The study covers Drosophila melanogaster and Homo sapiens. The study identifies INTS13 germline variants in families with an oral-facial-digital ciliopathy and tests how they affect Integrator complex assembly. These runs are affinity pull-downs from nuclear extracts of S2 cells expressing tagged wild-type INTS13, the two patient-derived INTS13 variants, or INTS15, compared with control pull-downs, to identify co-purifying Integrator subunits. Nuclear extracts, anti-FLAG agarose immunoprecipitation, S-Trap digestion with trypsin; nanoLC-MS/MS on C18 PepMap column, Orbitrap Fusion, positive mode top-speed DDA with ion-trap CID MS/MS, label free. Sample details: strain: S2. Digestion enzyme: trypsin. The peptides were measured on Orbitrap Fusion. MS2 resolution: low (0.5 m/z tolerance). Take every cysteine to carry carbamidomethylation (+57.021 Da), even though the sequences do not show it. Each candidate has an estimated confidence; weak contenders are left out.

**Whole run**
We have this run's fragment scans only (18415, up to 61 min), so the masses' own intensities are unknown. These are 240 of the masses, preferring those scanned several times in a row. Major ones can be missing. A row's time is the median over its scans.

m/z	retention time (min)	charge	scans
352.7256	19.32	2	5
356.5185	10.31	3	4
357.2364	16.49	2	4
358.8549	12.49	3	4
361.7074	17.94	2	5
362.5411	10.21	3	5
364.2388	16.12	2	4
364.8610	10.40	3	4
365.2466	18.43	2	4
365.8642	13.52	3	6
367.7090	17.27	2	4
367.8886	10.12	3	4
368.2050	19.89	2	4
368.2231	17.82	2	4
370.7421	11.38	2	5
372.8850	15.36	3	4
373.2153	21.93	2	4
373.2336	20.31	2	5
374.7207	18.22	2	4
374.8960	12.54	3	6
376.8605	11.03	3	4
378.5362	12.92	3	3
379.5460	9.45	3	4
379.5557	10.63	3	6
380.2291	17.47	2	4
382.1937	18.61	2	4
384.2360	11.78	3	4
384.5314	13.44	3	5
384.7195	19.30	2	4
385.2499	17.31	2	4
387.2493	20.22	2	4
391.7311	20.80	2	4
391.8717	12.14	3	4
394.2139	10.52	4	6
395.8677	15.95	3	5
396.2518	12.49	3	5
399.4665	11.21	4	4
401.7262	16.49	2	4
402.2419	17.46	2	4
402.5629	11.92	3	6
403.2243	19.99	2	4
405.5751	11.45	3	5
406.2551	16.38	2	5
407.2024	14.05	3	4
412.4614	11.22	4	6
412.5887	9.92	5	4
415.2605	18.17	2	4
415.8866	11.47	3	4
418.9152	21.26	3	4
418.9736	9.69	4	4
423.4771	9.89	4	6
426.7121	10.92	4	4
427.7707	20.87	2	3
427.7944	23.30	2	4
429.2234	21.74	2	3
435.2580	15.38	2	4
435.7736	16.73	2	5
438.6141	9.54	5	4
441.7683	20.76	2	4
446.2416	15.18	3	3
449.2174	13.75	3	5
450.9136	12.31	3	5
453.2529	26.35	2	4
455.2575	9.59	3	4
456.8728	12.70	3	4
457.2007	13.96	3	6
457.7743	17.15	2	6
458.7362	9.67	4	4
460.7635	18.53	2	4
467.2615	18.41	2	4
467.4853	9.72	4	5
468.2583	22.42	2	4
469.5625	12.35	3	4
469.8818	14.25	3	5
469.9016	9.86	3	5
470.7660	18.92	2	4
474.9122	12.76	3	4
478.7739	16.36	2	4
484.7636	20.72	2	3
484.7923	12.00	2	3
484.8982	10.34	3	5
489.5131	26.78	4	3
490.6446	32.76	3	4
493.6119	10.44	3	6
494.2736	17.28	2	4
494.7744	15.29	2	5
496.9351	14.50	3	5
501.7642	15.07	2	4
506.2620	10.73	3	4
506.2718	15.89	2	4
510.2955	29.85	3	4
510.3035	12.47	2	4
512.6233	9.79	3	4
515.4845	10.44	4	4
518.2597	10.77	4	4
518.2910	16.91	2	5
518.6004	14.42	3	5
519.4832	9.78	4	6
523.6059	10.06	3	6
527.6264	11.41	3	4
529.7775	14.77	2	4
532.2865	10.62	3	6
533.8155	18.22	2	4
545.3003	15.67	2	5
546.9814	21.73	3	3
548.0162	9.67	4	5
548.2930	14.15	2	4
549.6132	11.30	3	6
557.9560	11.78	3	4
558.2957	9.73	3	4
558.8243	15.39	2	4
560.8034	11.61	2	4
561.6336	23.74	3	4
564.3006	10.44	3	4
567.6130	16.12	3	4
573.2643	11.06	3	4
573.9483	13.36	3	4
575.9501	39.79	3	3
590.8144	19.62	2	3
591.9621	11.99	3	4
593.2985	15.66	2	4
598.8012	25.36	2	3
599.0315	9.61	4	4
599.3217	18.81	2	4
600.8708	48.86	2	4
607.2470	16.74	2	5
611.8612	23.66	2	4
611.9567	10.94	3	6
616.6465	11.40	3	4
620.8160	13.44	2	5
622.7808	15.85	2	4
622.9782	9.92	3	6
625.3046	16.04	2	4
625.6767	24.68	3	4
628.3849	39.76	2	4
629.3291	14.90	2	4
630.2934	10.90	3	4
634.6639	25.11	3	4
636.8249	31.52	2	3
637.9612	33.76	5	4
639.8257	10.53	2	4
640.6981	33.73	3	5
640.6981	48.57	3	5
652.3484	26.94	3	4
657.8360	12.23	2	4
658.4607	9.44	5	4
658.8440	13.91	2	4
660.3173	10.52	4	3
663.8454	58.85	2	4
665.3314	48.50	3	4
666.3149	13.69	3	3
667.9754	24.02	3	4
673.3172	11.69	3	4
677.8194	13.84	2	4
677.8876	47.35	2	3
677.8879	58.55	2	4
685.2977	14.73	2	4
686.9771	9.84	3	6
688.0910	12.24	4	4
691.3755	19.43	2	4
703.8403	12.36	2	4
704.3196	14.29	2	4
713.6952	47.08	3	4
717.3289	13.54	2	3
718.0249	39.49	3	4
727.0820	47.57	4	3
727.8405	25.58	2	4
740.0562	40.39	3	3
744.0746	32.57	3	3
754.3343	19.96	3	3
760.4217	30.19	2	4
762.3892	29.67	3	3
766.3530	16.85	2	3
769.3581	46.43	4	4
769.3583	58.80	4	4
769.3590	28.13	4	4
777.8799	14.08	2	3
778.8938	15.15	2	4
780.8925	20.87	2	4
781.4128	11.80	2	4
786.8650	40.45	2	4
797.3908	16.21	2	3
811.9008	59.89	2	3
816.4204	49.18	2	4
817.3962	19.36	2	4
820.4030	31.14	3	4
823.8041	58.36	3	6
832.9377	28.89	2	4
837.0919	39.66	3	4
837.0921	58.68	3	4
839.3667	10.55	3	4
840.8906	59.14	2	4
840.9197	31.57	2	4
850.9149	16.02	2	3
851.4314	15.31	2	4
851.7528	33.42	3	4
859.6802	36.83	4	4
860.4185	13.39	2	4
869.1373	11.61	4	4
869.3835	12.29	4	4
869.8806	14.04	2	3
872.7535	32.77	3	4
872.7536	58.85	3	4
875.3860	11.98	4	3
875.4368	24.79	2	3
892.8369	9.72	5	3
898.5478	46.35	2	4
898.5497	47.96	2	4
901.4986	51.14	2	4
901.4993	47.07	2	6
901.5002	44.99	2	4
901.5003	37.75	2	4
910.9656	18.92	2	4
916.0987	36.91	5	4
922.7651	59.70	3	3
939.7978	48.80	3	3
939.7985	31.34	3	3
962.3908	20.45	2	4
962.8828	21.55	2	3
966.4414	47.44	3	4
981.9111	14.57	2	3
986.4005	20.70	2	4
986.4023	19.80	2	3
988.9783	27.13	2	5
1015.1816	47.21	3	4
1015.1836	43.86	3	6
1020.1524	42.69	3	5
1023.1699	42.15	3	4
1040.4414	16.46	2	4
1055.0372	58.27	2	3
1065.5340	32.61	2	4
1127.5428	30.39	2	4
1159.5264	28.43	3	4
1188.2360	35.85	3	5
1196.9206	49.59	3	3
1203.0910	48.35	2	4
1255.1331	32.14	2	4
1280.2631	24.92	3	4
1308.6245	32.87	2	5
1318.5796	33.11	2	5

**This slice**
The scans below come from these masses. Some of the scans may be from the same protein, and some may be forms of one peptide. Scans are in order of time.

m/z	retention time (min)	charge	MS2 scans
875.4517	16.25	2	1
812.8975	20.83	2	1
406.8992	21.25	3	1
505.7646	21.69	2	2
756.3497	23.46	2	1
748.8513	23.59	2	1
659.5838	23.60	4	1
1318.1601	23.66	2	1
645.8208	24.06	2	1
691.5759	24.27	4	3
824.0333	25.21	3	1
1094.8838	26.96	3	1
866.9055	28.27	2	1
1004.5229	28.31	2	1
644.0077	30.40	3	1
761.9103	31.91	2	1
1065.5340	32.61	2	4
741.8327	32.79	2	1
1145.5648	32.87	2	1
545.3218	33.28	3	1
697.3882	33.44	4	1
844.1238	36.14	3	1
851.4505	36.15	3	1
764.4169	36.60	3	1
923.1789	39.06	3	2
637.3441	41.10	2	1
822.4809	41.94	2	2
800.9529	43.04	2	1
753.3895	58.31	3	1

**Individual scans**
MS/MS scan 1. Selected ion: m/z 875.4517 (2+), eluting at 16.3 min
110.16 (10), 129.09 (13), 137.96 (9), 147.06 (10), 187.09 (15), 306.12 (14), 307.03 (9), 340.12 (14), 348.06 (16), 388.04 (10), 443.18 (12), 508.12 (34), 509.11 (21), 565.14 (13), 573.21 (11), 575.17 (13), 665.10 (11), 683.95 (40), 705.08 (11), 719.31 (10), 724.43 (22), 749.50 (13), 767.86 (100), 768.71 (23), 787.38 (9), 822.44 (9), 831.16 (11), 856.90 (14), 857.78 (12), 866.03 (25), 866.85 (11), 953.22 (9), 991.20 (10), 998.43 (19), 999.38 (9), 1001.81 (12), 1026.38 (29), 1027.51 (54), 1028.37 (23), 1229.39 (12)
Putative peptide: no peptide assigned

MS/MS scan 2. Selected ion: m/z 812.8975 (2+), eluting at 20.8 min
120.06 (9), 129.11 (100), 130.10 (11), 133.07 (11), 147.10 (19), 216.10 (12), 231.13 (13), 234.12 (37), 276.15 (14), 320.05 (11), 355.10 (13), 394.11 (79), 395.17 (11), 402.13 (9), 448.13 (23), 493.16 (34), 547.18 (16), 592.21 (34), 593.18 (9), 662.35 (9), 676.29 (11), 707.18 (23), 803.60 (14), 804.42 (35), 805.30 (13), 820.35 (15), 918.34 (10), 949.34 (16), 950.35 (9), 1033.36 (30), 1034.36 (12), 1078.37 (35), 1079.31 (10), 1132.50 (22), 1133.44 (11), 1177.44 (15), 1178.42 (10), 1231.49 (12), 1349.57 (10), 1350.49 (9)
Putative peptide: KFGDVEEIDVVCSK, probability 99%
Ion assignments:
120.06	Imm-F
129.11	y1-H2O
147.10	y1
216.10	y2-H2O
234.12	y2
276.15	b2
394.11	y3
395.17	y3 isotope
448.13	b4
493.16	y4
547.18	b5
592.21	y5
593.18	y5 isotope
676.29	b6
707.18	y6
805.30	b7
820.35	y7
918.34	b8
949.34	y8
950.35	y8 isotope
1033.36	b9
1034.36	b9 isotope
1078.37	y9
1079.31	y9 isotope
1132.50	b10
1133.44	b10 isotope
1177.44	y10
1178.42	y10 isotope
1231.49	b11
1349.57	y12
1350.49	y12 isotope

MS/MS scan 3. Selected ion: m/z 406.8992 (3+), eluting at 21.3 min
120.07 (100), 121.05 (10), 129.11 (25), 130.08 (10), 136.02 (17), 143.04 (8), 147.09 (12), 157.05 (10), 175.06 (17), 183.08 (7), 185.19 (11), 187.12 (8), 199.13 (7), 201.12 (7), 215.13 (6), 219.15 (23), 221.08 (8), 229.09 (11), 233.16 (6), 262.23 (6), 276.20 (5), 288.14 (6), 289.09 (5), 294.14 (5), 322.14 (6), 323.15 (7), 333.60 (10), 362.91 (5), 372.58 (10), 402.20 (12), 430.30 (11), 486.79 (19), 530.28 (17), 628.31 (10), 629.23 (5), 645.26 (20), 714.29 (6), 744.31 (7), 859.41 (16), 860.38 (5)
Putative peptide: FVLDVDKLNR, probability 99%
Ion assignments:
120.07	Imm-F
157.05	y1-H2O
175.06	y1
219.15	a2
229.09	b2-H2O
288.14	b5++
323.15	y5++
372.58	y6++
402.20	y3
430.30	y7++
486.79	y8++
530.28	y4
628.31	y5-NH3
629.23	y5-NH3 isotope
645.26	y5
744.31	y6
859.41	y7
860.38	y7 isotope

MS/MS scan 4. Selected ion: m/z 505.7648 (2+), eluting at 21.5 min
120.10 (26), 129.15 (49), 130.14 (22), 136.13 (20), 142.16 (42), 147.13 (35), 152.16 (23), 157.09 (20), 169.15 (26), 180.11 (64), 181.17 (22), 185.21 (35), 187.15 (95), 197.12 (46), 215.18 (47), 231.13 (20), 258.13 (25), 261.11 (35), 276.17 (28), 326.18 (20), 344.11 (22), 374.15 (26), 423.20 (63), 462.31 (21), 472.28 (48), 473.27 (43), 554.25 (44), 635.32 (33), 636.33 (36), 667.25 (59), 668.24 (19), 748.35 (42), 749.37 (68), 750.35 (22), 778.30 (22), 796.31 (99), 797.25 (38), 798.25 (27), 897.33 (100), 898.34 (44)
Putative peptide: LTELMFEK, probability 99%
Ion assignments:
120.10	Imm-F
129.15	y1-H2O
147.13	y1
187.15	a2
197.12	b2-H2O
215.18	b2
258.13	y2-H2O
276.17	y2
326.18	b3-H2O
344.11	b3
423.20	y3
554.25	y4
667.25	y5
668.24	y5 isotope
778.30	y6-H2O
796.31	y6
797.25	y6 isotope
897.33	y7
898.34	y7 isotope

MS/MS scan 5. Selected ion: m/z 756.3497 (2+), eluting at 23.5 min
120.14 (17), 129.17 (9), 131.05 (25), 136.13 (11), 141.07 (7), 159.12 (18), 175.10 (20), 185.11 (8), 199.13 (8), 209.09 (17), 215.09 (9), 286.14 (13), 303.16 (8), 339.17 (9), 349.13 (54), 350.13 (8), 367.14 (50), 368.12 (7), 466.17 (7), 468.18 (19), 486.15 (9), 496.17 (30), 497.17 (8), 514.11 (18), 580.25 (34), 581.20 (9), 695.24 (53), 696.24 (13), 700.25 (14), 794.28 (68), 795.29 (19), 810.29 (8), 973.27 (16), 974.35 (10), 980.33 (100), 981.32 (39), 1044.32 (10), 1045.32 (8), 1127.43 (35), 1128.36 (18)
Putative peptide: EPGTFWVDNYQR, probability 99%
Ion assignments:
120.14	Imm-F
136.13	Imm-Y
159.12	Imm-W
175.10	y1
199.13	a2
209.09	b2-H2O
286.14	y2-NH3
303.16	y2
367.14	b4-H2O
466.17	y3
514.11	b5-H2O
580.25	y4
581.20	y4 isotope
695.24	y5
696.24	y5 isotope
700.25	b6-H2O
794.28	y6
795.29	y6 isotope
980.33	y7
981.32	y7 isotope
1127.43	y8
1128.36	y8 isotope

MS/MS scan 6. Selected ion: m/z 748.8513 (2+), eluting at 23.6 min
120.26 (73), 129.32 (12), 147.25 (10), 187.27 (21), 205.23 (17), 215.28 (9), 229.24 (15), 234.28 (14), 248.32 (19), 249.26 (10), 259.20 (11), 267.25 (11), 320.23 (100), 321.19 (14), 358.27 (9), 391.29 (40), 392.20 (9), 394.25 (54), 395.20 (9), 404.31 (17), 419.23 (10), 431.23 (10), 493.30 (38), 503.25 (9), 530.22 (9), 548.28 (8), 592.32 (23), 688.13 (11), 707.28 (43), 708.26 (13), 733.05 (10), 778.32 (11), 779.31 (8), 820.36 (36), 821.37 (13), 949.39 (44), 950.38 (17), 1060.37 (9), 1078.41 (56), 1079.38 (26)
Compared with scan 2, the neutral mass is about 128.09 Da lighter. Shared peaks include scan 2's y2, y3, y4, y5, y6, y7, y8 and y9. Moved by the same mass: scan 2's b4 to 320.23 (b3 here), b5 to 419.23 (b4 here), b6 to 548.28 (b5 here).
Putative peptide: FGDVEEIDVVCSK, probability 99%
Ion assignments:
147.25	y1
187.27	b2-H2O
205.23	b2
234.28	y2
320.23	b3
391.29	a4
394.25	y3
395.20	y3 isotope
419.23	b4
493.30	y4
530.22	b5-H2O
548.28	b5
592.32	y5
707.28	y6
708.26	y6 isotope
820.36	y7
821.37	y7 isotope
949.39	y8
950.38	y8 isotope
1078.41	y9
1079.38	y9 isotope

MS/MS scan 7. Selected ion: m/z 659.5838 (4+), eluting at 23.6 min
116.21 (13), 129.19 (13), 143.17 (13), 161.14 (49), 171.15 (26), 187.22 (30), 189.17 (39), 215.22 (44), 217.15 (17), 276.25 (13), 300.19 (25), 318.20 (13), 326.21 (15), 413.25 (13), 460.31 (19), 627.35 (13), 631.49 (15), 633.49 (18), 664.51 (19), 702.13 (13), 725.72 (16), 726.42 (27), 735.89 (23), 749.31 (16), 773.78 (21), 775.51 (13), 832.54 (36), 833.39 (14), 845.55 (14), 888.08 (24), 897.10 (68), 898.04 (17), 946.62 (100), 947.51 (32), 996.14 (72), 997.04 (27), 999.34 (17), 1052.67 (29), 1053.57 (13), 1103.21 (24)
Putative peptide: TSELTLVVENVGKHESYSSDALEK, probability 99%
Ion assignments:
129.19	y1-H2O
161.14	a2
171.15	b2-H2O
189.17	b2
276.25	y2
300.19	b3-H2O
318.20	b3
413.25	b4-H2O
460.31	y4
627.35	b6-H2O
631.49	y17+++
633.49	y11++
664.51	y18+++
702.13	y19+++
725.72	y13++
735.89	y20+++
749.31	y7
773.78	y21+++
775.51	y14++
832.54	y15++
845.55	y23+++
888.08	y16-H2O++
897.10	y16++
946.62	y17++
996.14	y18++
999.34	y9
1052.67	y19++
1103.21	y20++

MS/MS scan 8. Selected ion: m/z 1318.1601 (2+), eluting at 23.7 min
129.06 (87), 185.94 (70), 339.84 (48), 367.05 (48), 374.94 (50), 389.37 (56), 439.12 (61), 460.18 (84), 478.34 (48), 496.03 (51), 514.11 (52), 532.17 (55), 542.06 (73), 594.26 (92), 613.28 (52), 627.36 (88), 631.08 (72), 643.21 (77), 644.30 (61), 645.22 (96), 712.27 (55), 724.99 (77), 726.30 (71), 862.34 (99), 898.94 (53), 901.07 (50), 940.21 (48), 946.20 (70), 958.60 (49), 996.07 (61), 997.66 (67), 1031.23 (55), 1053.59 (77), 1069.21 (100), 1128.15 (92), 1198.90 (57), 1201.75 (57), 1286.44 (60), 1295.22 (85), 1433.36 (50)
Putative peptide: TSELTLVVENVGKHESYSSDALEK, probability 90%
Ion assignments:
129.06	y1-H2O
389.37	y3
460.18	y4
514.11	b5-H2O
532.17	b5
645.22	b6
726.30	b7-H2O or y13++
996.07	y18++

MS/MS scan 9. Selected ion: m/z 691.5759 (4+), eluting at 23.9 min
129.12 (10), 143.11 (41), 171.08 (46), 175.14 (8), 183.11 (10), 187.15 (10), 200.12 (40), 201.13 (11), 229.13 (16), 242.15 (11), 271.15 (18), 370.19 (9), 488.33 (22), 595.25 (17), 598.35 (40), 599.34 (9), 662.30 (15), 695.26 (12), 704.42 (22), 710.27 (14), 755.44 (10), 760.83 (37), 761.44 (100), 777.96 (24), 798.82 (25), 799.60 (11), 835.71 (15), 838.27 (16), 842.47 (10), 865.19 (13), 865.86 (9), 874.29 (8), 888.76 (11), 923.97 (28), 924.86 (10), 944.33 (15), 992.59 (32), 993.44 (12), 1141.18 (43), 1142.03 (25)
Putative peptide: VAAQIPTVHYEFPN[Deamidated]GYHQDFGSER, probability 95%
Ion assignments:
143.11	a2
171.08	b2
175.14	y1
242.15	b3
370.19	b4
488.33	y8++
595.25	y5
598.35	y10++
662.30	y16+++
695.26	y17+++ or y12-H2O++
704.42	y12++
710.27	y6
761.44	y19+++
777.96	y13++
798.82	y20+++
838.27	y7
842.47	y14++
865.19	y22+++
888.76	y23+++
923.97	y15++
992.59	y16++
1141.18	y19++

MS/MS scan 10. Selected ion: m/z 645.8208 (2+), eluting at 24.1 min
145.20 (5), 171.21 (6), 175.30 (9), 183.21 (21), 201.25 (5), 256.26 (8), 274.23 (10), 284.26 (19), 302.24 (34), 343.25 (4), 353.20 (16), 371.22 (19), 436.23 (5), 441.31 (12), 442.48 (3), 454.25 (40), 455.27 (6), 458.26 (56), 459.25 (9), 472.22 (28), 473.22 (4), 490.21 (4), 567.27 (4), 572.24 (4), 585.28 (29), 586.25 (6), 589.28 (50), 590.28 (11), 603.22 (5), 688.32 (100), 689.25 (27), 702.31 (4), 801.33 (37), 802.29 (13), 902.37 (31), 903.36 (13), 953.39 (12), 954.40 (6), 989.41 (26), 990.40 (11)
Putative peptide: [Acetyl]-SATSTIVMPGER, probability 99%
Ion assignments:
175.30	y1
183.21	b2-H2O
201.25	b2
274.23	a3
284.26	b3-H2O
302.24	b3
343.25	y3-H2O
371.22	b4-H2O
441.31	y4-NH3
442.48	y4-NH3 isotope
458.26	y4
459.25	y4 isotope
472.22	b5-H2O
473.22	b5-H2O isotope
490.21	b5
585.28	b6-H2O
586.25	b6-H2O isotope
589.28	y5
590.28	y5 isotope
603.22	b6
688.32	y6
689.25	y6 isotope
702.31	b7
801.33	y7
802.29	y7 isotope
902.37	y8
903.36	y8 isotope
989.41	y9
990.40	y9 isotope

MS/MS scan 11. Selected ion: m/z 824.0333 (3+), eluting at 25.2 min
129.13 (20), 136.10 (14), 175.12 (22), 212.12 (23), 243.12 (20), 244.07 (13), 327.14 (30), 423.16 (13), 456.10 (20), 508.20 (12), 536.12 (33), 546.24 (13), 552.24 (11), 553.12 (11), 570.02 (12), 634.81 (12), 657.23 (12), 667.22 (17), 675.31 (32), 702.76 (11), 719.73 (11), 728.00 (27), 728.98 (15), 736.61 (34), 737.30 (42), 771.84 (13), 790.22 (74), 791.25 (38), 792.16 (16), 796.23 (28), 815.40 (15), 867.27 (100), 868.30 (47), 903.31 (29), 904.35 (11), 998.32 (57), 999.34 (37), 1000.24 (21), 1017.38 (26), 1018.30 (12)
Putative peptide: AVDHLMEAMPNDENIDEELER, probability 99%
Ion assignments:
175.12	y1
212.12	b4++
423.16	b4
508.20	a5
536.12	b5
546.24	y4
657.23	y5-H2O
667.22	b6
675.31	y5
737.30	y12++
790.22	y6
791.25	y6 isotope
796.23	b7
867.27	b8
868.30	b8 isotope
903.31	y7
904.35	y7 isotope
998.32	b9
999.34	b9 isotope
1017.38	y8
1018.30	y8 isotope

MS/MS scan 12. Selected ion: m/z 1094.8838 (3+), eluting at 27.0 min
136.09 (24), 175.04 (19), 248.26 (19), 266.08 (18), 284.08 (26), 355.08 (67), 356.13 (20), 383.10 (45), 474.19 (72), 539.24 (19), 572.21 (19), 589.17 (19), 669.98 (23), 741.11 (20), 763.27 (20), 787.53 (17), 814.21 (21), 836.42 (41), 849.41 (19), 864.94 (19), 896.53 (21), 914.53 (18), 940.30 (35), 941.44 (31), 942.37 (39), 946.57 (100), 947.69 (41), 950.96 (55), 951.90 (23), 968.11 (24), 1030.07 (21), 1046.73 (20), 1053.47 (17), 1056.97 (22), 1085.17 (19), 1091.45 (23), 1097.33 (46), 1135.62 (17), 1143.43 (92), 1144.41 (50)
Putative peptide: VGYAQEDSPKAEIPSVVGIGAAPETNLDPETK, probability 90%
Ion assignments:
136.09	Imm-Y
248.26	y2
474.19	y4
572.21	y5-NH3 or y10++
589.17	y5
763.27	b7
836.42	b16++
914.53	b18++
1046.73	y9
1143.43	y10
1144.41	y10 isotope

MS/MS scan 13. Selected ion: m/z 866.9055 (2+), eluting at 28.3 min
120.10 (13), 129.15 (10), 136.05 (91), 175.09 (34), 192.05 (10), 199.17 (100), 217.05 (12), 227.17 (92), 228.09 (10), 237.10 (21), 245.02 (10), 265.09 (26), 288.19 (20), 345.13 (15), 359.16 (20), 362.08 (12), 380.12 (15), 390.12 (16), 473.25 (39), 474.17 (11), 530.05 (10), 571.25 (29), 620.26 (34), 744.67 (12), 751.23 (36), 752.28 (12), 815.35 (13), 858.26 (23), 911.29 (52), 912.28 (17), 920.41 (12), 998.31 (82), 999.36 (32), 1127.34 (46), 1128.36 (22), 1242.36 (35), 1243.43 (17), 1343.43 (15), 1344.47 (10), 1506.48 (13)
Putative peptide: LLYTDESCMFNAIR, probability 99%
Ion assignments:
120.10	Imm-F
136.05	Imm-Y
175.09	y1
199.17	a2
227.17	b2
288.19	y2
359.16	y3
362.08	a3
390.12	b3
473.25	y4
474.17	y4 isotope
620.26	y5
744.67	y12-H2O++
751.23	y6
752.28	y6 isotope
911.29	y7
912.28	y7 isotope
998.31	y8
999.36	y8 isotope
1127.34	y9
1128.36	y9 isotope
1242.36	y10
1243.43	y10 isotope
1343.43	y11
1344.47	y11 isotope
1506.48	y12

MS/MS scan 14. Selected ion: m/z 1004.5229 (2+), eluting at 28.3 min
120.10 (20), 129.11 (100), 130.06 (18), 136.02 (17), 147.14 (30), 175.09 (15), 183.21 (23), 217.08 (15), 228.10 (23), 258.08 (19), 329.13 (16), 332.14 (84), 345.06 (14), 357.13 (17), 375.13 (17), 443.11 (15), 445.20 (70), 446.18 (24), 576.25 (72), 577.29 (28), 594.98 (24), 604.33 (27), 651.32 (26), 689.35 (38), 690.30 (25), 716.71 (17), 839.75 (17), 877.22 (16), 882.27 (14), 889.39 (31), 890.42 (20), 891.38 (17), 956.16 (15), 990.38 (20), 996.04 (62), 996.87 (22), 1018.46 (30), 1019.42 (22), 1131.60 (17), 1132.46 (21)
Putative peptide: KVFNDSGEIESIIMLGQK, probability 99%
Ion assignments:
120.10	Imm-F
129.11	y1-H2O
147.14	y1
228.10	b2
258.08	y2-NH3
332.14	y3
357.13	b3-H2O
375.13	b3
445.20	y4
446.18	y4 isotope
576.25	y5
577.29	y5 isotope
604.33	b5
689.35	y6
877.22	b8
889.39	y8
890.42	y8 isotope
990.38	b9
1018.46	y9
1019.42	y9 isotope
1131.60	y10

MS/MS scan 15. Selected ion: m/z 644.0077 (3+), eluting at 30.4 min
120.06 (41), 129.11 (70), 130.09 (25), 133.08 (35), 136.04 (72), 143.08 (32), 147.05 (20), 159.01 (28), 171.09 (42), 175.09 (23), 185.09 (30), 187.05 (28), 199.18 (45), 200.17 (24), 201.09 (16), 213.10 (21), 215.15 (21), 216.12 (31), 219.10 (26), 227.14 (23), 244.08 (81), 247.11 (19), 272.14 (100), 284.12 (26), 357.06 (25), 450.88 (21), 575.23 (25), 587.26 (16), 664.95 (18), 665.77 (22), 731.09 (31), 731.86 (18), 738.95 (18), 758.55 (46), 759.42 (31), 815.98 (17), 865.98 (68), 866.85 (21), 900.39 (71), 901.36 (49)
Putative peptide: not identified

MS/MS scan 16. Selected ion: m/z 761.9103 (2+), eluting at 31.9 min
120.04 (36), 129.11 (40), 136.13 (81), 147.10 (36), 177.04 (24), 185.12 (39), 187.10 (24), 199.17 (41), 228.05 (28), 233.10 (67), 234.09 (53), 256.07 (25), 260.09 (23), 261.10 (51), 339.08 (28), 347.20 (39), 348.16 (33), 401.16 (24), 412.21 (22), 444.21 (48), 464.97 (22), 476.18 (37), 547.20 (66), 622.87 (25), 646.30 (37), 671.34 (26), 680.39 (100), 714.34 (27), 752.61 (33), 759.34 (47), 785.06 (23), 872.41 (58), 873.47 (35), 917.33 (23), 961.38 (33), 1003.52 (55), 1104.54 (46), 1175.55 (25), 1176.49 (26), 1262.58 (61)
Putative peptide: YPSATMLLVAELSK, probability 99%
Ion assignments:
129.11	y1-H2O
147.10	y1
233.10	a2
234.09	y2
261.10	b2
347.20	y3
401.16	b4-H2O
476.18	y4
547.20	y5
622.87	y12-H2O++
646.30	y6
671.34	y13-H2O++
680.39	y13++
752.61	prec-H2O++
759.34	y7
872.41	y8
873.47	y8 isotope
1003.52	y9
1104.54	y10
1175.55	y11
1176.49	b11
1262.58	y12

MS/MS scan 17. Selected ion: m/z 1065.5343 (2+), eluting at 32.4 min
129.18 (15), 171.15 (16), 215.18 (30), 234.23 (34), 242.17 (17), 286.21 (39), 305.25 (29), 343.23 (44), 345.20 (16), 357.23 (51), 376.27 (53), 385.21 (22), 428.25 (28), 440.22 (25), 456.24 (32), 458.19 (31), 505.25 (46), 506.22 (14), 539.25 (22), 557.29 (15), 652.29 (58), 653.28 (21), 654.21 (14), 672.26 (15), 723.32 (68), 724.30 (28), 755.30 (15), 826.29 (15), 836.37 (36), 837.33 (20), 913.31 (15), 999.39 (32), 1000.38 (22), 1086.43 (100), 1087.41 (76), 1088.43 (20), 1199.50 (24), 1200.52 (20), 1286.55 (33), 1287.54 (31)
Putative peptide: VDIGATDTASISYLAFEAASK, probability 99%
Ion assignments:
129.18	y1-H2O
215.18	b2
234.23	y2
305.25	y3
357.23	a4
376.27	y4
385.21	b4
428.25	a5
456.24	b5
505.25	y5
506.22	y5 isotope
539.25	b6-H2O
557.29	b6
652.29	y6
653.28	y6 isotope
672.26	b7
723.32	y7
724.30	y7 isotope
755.30	b8-H2O
826.29	b9-H2O
836.37	y8
837.33	y8 isotope
913.31	b10-H2O
999.39	y9
1000.38	y9 isotope
1086.43	y10
1087.41	y10 isotope
1199.50	y11
1200.52	y11 isotope
1286.55	y12
1287.54	y12 isotope

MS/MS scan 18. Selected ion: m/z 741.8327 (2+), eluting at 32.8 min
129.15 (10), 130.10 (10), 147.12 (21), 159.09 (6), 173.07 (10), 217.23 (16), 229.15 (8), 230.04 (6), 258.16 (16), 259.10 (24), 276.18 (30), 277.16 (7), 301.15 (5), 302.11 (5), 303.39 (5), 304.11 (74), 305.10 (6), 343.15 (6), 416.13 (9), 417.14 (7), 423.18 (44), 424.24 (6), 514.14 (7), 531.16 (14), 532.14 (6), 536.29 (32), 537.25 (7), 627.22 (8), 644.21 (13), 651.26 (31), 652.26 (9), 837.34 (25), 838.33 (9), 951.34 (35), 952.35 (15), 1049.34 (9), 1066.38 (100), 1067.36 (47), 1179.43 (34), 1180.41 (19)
Putative peptide: DGMIDNWDLFEK, probability 99%
Ion assignments:
129.15	y1-H2O
130.10	y1-NH3
147.12	y1
159.09	Imm-W
173.07	b2
258.16	y2-H2O
259.10	y2-NH3
276.18	y2
304.11	b3
417.14	b4
423.18	y3
424.24	y3 isotope
514.14	b5-H2O
532.14	b5
536.29	y4
537.25	y4 isotope
651.26	y5
652.26	y5 isotope
837.34	y6
838.33	y6 isotope
951.34	y7
952.35	y7 isotope
1049.34	y8-NH3
1066.38	y8
1067.36	y8 isotope
1179.43	y9
1180.41	y9 isotope

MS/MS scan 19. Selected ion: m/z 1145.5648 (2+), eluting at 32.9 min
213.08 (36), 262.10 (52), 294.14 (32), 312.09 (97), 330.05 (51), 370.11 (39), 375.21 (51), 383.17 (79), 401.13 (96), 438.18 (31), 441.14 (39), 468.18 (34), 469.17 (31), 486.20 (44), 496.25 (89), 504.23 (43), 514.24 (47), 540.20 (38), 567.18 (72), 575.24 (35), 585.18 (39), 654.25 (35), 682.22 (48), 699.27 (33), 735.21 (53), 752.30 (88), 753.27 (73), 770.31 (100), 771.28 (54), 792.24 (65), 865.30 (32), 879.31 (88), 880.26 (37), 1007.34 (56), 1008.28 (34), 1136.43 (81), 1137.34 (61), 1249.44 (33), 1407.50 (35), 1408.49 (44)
Putative peptide: ETVALANAISALEQSGCAEIDK, probability 99%
Ion assignments:
213.08	b2-H2O
262.10	y2
312.09	b3-H2O
330.05	b3
375.21	y3
383.17	b4-H2O
401.13	b4
486.20	a5 or y4-H2O
496.25	b5-H2O
504.23	y4
514.24	b5
567.18	b6-H2O
575.24	y5
585.18	b6
682.22	b7-NH3
699.27	b7
735.21	y6
752.30	b8-H2O
770.31	b8
771.28	b8 isotope
792.24	y7
879.31	y8
880.26	y8 isotope
1007.34	y9
1008.28	y9 isotope
1249.44	y11
1407.50	y13

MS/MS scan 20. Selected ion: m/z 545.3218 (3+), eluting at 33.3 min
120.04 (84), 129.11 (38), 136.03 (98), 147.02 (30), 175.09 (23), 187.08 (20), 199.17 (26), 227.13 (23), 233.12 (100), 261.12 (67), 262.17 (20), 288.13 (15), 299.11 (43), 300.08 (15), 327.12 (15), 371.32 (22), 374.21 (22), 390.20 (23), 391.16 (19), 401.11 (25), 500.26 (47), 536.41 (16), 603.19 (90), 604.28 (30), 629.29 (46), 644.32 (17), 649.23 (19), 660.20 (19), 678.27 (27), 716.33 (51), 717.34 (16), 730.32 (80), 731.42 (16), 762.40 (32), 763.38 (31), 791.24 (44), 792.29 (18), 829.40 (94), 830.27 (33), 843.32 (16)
Putative peptide: KIDYGTILTEVLLR, probability 99%
Ion assignments:
136.03	Imm-Y
175.09	y1
288.13	y2
401.11	y3
500.26	y4
629.29	y5
660.20	b6-H2O
678.27	b6
730.32	y6
731.42	y6 isotope
791.24	b7
792.29	b7 isotope
843.32	y7

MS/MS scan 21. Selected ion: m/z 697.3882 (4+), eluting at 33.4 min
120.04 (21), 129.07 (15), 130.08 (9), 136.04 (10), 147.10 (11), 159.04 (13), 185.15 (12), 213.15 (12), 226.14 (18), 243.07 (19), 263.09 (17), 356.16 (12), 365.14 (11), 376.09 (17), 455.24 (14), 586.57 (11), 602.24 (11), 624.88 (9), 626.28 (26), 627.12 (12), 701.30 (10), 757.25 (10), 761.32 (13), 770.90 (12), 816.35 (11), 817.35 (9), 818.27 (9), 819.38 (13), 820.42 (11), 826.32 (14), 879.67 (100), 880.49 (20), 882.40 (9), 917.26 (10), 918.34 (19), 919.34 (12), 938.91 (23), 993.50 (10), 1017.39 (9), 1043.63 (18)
Putative peptide: NQIVFVTNLPNEYLHKDLVALFAK, probability 90%
Ion assignments:
120.04	Imm-F
129.07	y1-H2O
136.04	Imm-Y
147.10	y1
226.14	b2-NH3
243.07	b2
356.16	b3
365.14	y3
455.24	b4
602.24	b5
701.30	b6
761.32	y7
879.67	y15++
993.50	y17++
1043.63	y18++

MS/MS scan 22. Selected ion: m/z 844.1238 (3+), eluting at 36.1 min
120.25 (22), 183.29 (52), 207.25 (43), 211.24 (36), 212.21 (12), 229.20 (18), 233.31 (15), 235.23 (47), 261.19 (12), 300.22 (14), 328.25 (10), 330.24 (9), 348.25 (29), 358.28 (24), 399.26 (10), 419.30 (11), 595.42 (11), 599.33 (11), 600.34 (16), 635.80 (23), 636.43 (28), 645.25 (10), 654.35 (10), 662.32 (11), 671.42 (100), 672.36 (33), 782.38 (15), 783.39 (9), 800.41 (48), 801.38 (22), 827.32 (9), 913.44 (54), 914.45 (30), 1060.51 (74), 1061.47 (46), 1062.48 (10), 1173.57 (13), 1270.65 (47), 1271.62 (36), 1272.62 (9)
Putative peptide: SFLANESIVNNAPIFIEPNSLLK, probability 90%
Ion assignments:
120.25	Imm-F
207.25	a2
235.23	b2
330.24	b3-H2O
348.25	b3
419.30	b4
595.42	b11++
635.80	y11++
645.25	b6-NH3
654.35	y6-NH3
662.32	b6
671.42	y6 or y12++
782.38	y7-H2O
783.39	y7-H2O isotope
800.41	y7
801.38	y7 isotope
913.44	y8
914.45	y8 isotope
1060.51	y9
1061.47	y9 isotope
1173.57	y10
1270.65	y11
1271.62	y11 isotope

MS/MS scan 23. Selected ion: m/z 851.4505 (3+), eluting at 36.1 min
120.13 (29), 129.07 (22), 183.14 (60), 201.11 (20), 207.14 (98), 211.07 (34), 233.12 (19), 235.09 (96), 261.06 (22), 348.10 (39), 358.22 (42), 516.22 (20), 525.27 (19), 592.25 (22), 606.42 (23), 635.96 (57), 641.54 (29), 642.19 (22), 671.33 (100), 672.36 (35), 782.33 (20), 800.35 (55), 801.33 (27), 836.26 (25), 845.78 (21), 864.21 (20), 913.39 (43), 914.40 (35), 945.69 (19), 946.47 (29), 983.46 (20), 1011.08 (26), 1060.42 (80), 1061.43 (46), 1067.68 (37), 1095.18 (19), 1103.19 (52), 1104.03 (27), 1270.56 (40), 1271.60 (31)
Putative peptide: SFLANESIVNNAPIFIEPNSLLK plus a sodium ion in place of a proton (+21.982 Da), site not determined, probability 40%
Ion assignments:
120.13	Imm-F
129.07	y1-H2O
207.14	a2
235.09	b2
348.10	b3
516.22	b5-NH3
606.42	b11++
635.96	y11++
641.54	b12++
671.33	y6
672.36	y6 isotope
782.33	y7-H2O
800.35	y7
801.33	y7 isotope
845.78	prec-H2O+++
913.39	y8
983.46	b9
1060.42	y9
1061.43	y9 isotope
1067.68	y19++
1103.19	y20++
1270.56	y11
1271.60	y11 isotope

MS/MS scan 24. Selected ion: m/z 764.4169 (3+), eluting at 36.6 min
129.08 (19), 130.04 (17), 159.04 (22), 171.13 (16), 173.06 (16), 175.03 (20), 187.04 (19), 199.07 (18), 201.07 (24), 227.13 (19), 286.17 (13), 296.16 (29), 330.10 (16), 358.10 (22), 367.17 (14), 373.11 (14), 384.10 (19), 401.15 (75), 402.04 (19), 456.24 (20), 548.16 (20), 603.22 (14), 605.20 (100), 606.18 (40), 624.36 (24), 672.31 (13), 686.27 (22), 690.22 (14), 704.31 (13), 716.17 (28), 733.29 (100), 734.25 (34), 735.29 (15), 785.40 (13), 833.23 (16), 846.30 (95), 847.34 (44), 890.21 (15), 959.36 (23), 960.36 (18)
Putative peptide: LSLFGSVVVTGGNTLLQGFPER, probability 90%
Ion assignments:
173.06	a2
175.03	y1
201.07	b2
286.17	a3
296.16	b3-H2O
367.17	y6++
384.10	y3-NH3
401.15	y3
402.04	y3 isotope
548.16	y4
605.20	y5 or b6
686.27	b7-H2O or y13-H2O++
704.31	b7
733.29	y6
734.25	y6 isotope
785.40	b8-H2O or y15-H2O++
846.30	y7
847.34	y7 isotope
959.36	y8
960.36	y8 isotope

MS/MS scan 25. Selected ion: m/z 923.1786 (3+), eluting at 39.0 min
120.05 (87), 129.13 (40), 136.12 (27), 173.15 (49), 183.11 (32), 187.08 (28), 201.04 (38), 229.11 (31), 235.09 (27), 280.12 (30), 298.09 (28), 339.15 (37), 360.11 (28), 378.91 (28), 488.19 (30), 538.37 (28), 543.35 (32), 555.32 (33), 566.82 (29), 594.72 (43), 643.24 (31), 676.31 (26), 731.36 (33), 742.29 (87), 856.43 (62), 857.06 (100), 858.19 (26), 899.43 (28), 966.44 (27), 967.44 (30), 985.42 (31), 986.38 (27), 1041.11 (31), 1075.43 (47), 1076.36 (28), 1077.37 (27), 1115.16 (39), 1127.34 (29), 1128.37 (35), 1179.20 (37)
Putative peptide: unassigned

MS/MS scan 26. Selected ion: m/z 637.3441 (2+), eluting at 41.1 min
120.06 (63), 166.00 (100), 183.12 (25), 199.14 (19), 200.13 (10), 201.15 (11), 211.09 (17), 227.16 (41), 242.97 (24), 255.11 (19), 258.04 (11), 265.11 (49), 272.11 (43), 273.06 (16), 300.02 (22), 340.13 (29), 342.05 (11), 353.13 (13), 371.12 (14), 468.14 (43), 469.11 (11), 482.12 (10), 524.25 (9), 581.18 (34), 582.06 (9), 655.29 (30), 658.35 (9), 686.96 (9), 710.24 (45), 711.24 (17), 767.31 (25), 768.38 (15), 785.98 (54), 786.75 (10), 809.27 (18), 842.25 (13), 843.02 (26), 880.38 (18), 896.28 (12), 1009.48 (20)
Putative peptide: WLPIEQLEVF, probability 99%
Ion assignments:
120.06	Imm-F
166.00	y1
265.11	y2
272.11	a2
300.02	b2
767.31	b6
768.38	b6 isotope
880.38	b7
1009.48	b8

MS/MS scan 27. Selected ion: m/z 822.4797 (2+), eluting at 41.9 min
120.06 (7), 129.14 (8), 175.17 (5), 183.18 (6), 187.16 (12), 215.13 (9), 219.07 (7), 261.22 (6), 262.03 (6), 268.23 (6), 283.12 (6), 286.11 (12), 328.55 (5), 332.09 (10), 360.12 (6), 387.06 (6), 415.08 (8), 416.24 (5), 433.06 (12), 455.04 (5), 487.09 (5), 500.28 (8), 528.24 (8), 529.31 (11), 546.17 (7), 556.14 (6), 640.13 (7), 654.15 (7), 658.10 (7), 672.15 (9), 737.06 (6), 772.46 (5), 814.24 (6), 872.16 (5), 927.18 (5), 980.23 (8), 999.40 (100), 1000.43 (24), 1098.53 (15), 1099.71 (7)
Putative peptide: TLAFLVPMLEILQR, probability 99%
Ion assignments:
120.06	Imm-F
175.17	y1
187.16	a2
215.13	b2
268.23	b3-H2O
286.11	b3
415.08	b4-H2O
433.06	b4
500.28	y8++
528.24	b5-H2O
529.31	y4
546.17	b5
640.13	y5-H2O
658.10	y5
999.40	y8
1000.43	y8 isotope
1098.53	y9
1099.71	y9 isotope

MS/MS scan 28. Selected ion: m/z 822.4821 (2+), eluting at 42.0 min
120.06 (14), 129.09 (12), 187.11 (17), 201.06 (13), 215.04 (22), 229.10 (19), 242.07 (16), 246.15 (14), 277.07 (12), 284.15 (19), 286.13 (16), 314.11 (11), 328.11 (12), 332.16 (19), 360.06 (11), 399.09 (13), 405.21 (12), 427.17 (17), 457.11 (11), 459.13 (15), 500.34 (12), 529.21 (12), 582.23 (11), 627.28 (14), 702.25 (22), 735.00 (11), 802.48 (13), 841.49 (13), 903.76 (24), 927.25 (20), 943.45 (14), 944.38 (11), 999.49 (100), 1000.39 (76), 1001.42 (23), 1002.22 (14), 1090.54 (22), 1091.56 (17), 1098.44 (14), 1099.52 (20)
The same precursor as scan 27 and at about the same time. Recurring here: scan 27's b2, b3, y4, y8, y8++ and y9.
Putative peptide: TLAFLVPMLEILQR, probability 90%
Ion assignments:
120.06	Imm-F
187.11	a2
215.04	b2
286.13	b3
399.09	y3-NH3
405.21	a4
500.34	y8++
529.21	y4
627.28	b6-H2O
999.49	y8
1000.39	y8 isotope
1098.44	y9

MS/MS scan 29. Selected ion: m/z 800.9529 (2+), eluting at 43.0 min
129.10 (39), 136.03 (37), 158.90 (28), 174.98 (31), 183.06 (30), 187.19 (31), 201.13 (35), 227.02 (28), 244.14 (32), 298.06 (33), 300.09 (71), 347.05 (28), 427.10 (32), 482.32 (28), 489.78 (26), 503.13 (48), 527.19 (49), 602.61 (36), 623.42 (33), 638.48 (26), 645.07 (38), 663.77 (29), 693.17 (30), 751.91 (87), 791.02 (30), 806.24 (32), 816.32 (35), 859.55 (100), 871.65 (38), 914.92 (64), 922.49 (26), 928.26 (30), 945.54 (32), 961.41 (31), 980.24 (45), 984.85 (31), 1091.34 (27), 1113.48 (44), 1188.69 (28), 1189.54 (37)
Putative peptide: DALINLISCLVLEK, probability 90%
Ion assignments:
129.10	y1-H2O
158.90	a2
187.19	b2
300.09	b3
527.19	b5
961.41	y8
1113.48	b10
1188.69	y10

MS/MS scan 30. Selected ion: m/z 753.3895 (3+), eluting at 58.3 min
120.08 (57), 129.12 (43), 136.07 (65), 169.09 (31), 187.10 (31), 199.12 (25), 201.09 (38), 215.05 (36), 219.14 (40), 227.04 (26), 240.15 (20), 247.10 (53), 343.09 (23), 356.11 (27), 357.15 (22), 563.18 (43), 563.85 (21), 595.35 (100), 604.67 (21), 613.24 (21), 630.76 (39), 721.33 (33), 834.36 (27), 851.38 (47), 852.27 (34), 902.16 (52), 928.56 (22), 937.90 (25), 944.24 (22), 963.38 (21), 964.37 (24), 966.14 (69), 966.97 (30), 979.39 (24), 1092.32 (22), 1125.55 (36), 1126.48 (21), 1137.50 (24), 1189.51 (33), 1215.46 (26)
Relative to scan 17, this peptide measures about 128.09 Da heavier. Recurring here: that scan's b2. Moved by the same mass: scan 17's y7 to 851.38 (y8 here), y8 to 964.37 (y9 here).
Putative peptide: VDIGATDTASISYLAFEAASKK, probability 90%
Ion assignments:
120.08	Imm-F
129.12	y1-H2O
136.07	Imm-Y
187.10	a2
215.05	b2
834.36	y8-NH3
851.38	y8
902.16	y17++
928.56	y18-H2O++
937.90	y18++
964.37	y9
966.14	y19++

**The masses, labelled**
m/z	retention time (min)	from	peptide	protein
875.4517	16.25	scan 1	unknown	-
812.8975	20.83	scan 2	KFGDVEEIDVVCSK	mod
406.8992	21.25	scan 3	FVLDVDKLNR	Secp43
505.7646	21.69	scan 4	LTELMFEK	Bap55
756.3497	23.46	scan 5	EPGTFWVDNYQR	Rrp40
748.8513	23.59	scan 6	FGDVEEIDVVCSK	mod
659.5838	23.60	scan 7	TSELTLVVENVGKHESYSSDALEK	mod
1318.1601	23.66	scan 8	TSELTLVVENVGKHESYSSDALEK	mod
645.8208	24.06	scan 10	[Acetyl]-SATSTIVMPGER	Rrp40
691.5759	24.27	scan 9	VAAQIPTVHYEFPN[Deamidated]GYHQDFGSER	Bap55
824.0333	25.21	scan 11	AVDHLMEAMPNDENIDEELER	mre11
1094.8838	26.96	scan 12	VGYAQEDSPKAEIPSVVGIGAAPETNLDPETK	Bap55
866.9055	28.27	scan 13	LLYTDESCMFNAIR	mre11
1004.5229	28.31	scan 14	KVFNDSGEIESIIMLGQK	mod
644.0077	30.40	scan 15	unknown	-
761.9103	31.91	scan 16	YPSATMLLVAELSK	LD33178p (Q9VF83)
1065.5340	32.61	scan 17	VDIGATDTASISYLAFEAASK	Rrp40
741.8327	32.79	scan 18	DGMIDNWDLFEK	Bap55
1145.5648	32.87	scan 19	ETVALANAISALEQSGCAEIDK	Rrp40
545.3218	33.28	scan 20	KIDYGTILTEVLLR	LD33178p (Q9VF83)
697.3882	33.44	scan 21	NQIVFVTNLPNEYLHKDLVALFAK	mod
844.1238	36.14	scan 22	SFLANESIVNNAPIFIEPNSLLK	mod
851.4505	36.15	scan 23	SFLANESIVNNAPIFIEPNSLLK with a sodium ion in place of a proton (+21.982 Da); the site is not settled (only a guess)	mod, if the peptide is right
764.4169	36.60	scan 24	LSLFGSVVVTGGNTLLQGFPER	Bap55
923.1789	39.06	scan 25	unknown	-
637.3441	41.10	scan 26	WLPIEQLEVF	Secp43
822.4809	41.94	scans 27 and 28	TLAFLVPMLEILQR	CG9630
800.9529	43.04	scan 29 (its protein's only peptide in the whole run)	DALINLISCLVLEK	Rme-8 (rests on one peptide)
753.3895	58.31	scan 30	VDIGATDTASISYLAFEAASKK	Rrp40

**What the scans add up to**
- Scans 2, 6, 7, 8, 14, 21 and 22: 6 peptides of DNA-binding protein modulo (mod, P13469). These scans cover residues 174-197, 337-360, 364-377, 438-455 and 469-491 of its 542 residues. Scan 23 may belong here too.
- Scans 3 and 26: 2 peptides of tRNA selenocysteine-associated protein 1 (Secp43, Q8SXG7). These scans cover residues 300-309 and 327-336 of its 336 residues.
- Scans 4, 9, 12, 18 and 24: 5 peptides of Brahma associated protein 55kD (Bap55, Q7K012). These scans cover residues 27-58, 95-106, 141-148, 283-306 and 338-359 of its 425 residues.
- Scans 5, 10, 17, 19 and 30: 5 peptides of Exosome complex component RRP40 (Rrp40, Q8IPX7). These scans cover residues 2-13, 51-62, 86-107 and 200-221 of its 232 residues.
- Scans 11 and 13: 2 peptides of Double-strand break repair protein (mre11, Q9XYZ4). These scans cover residues 380-393 and 494-514 of its 620 residues.
- Scans 16 and 20: 2 peptides of LD33178p (CG12258, Q9VF83). These scans cover residues 83-96 and 391-404 of its 439 residues.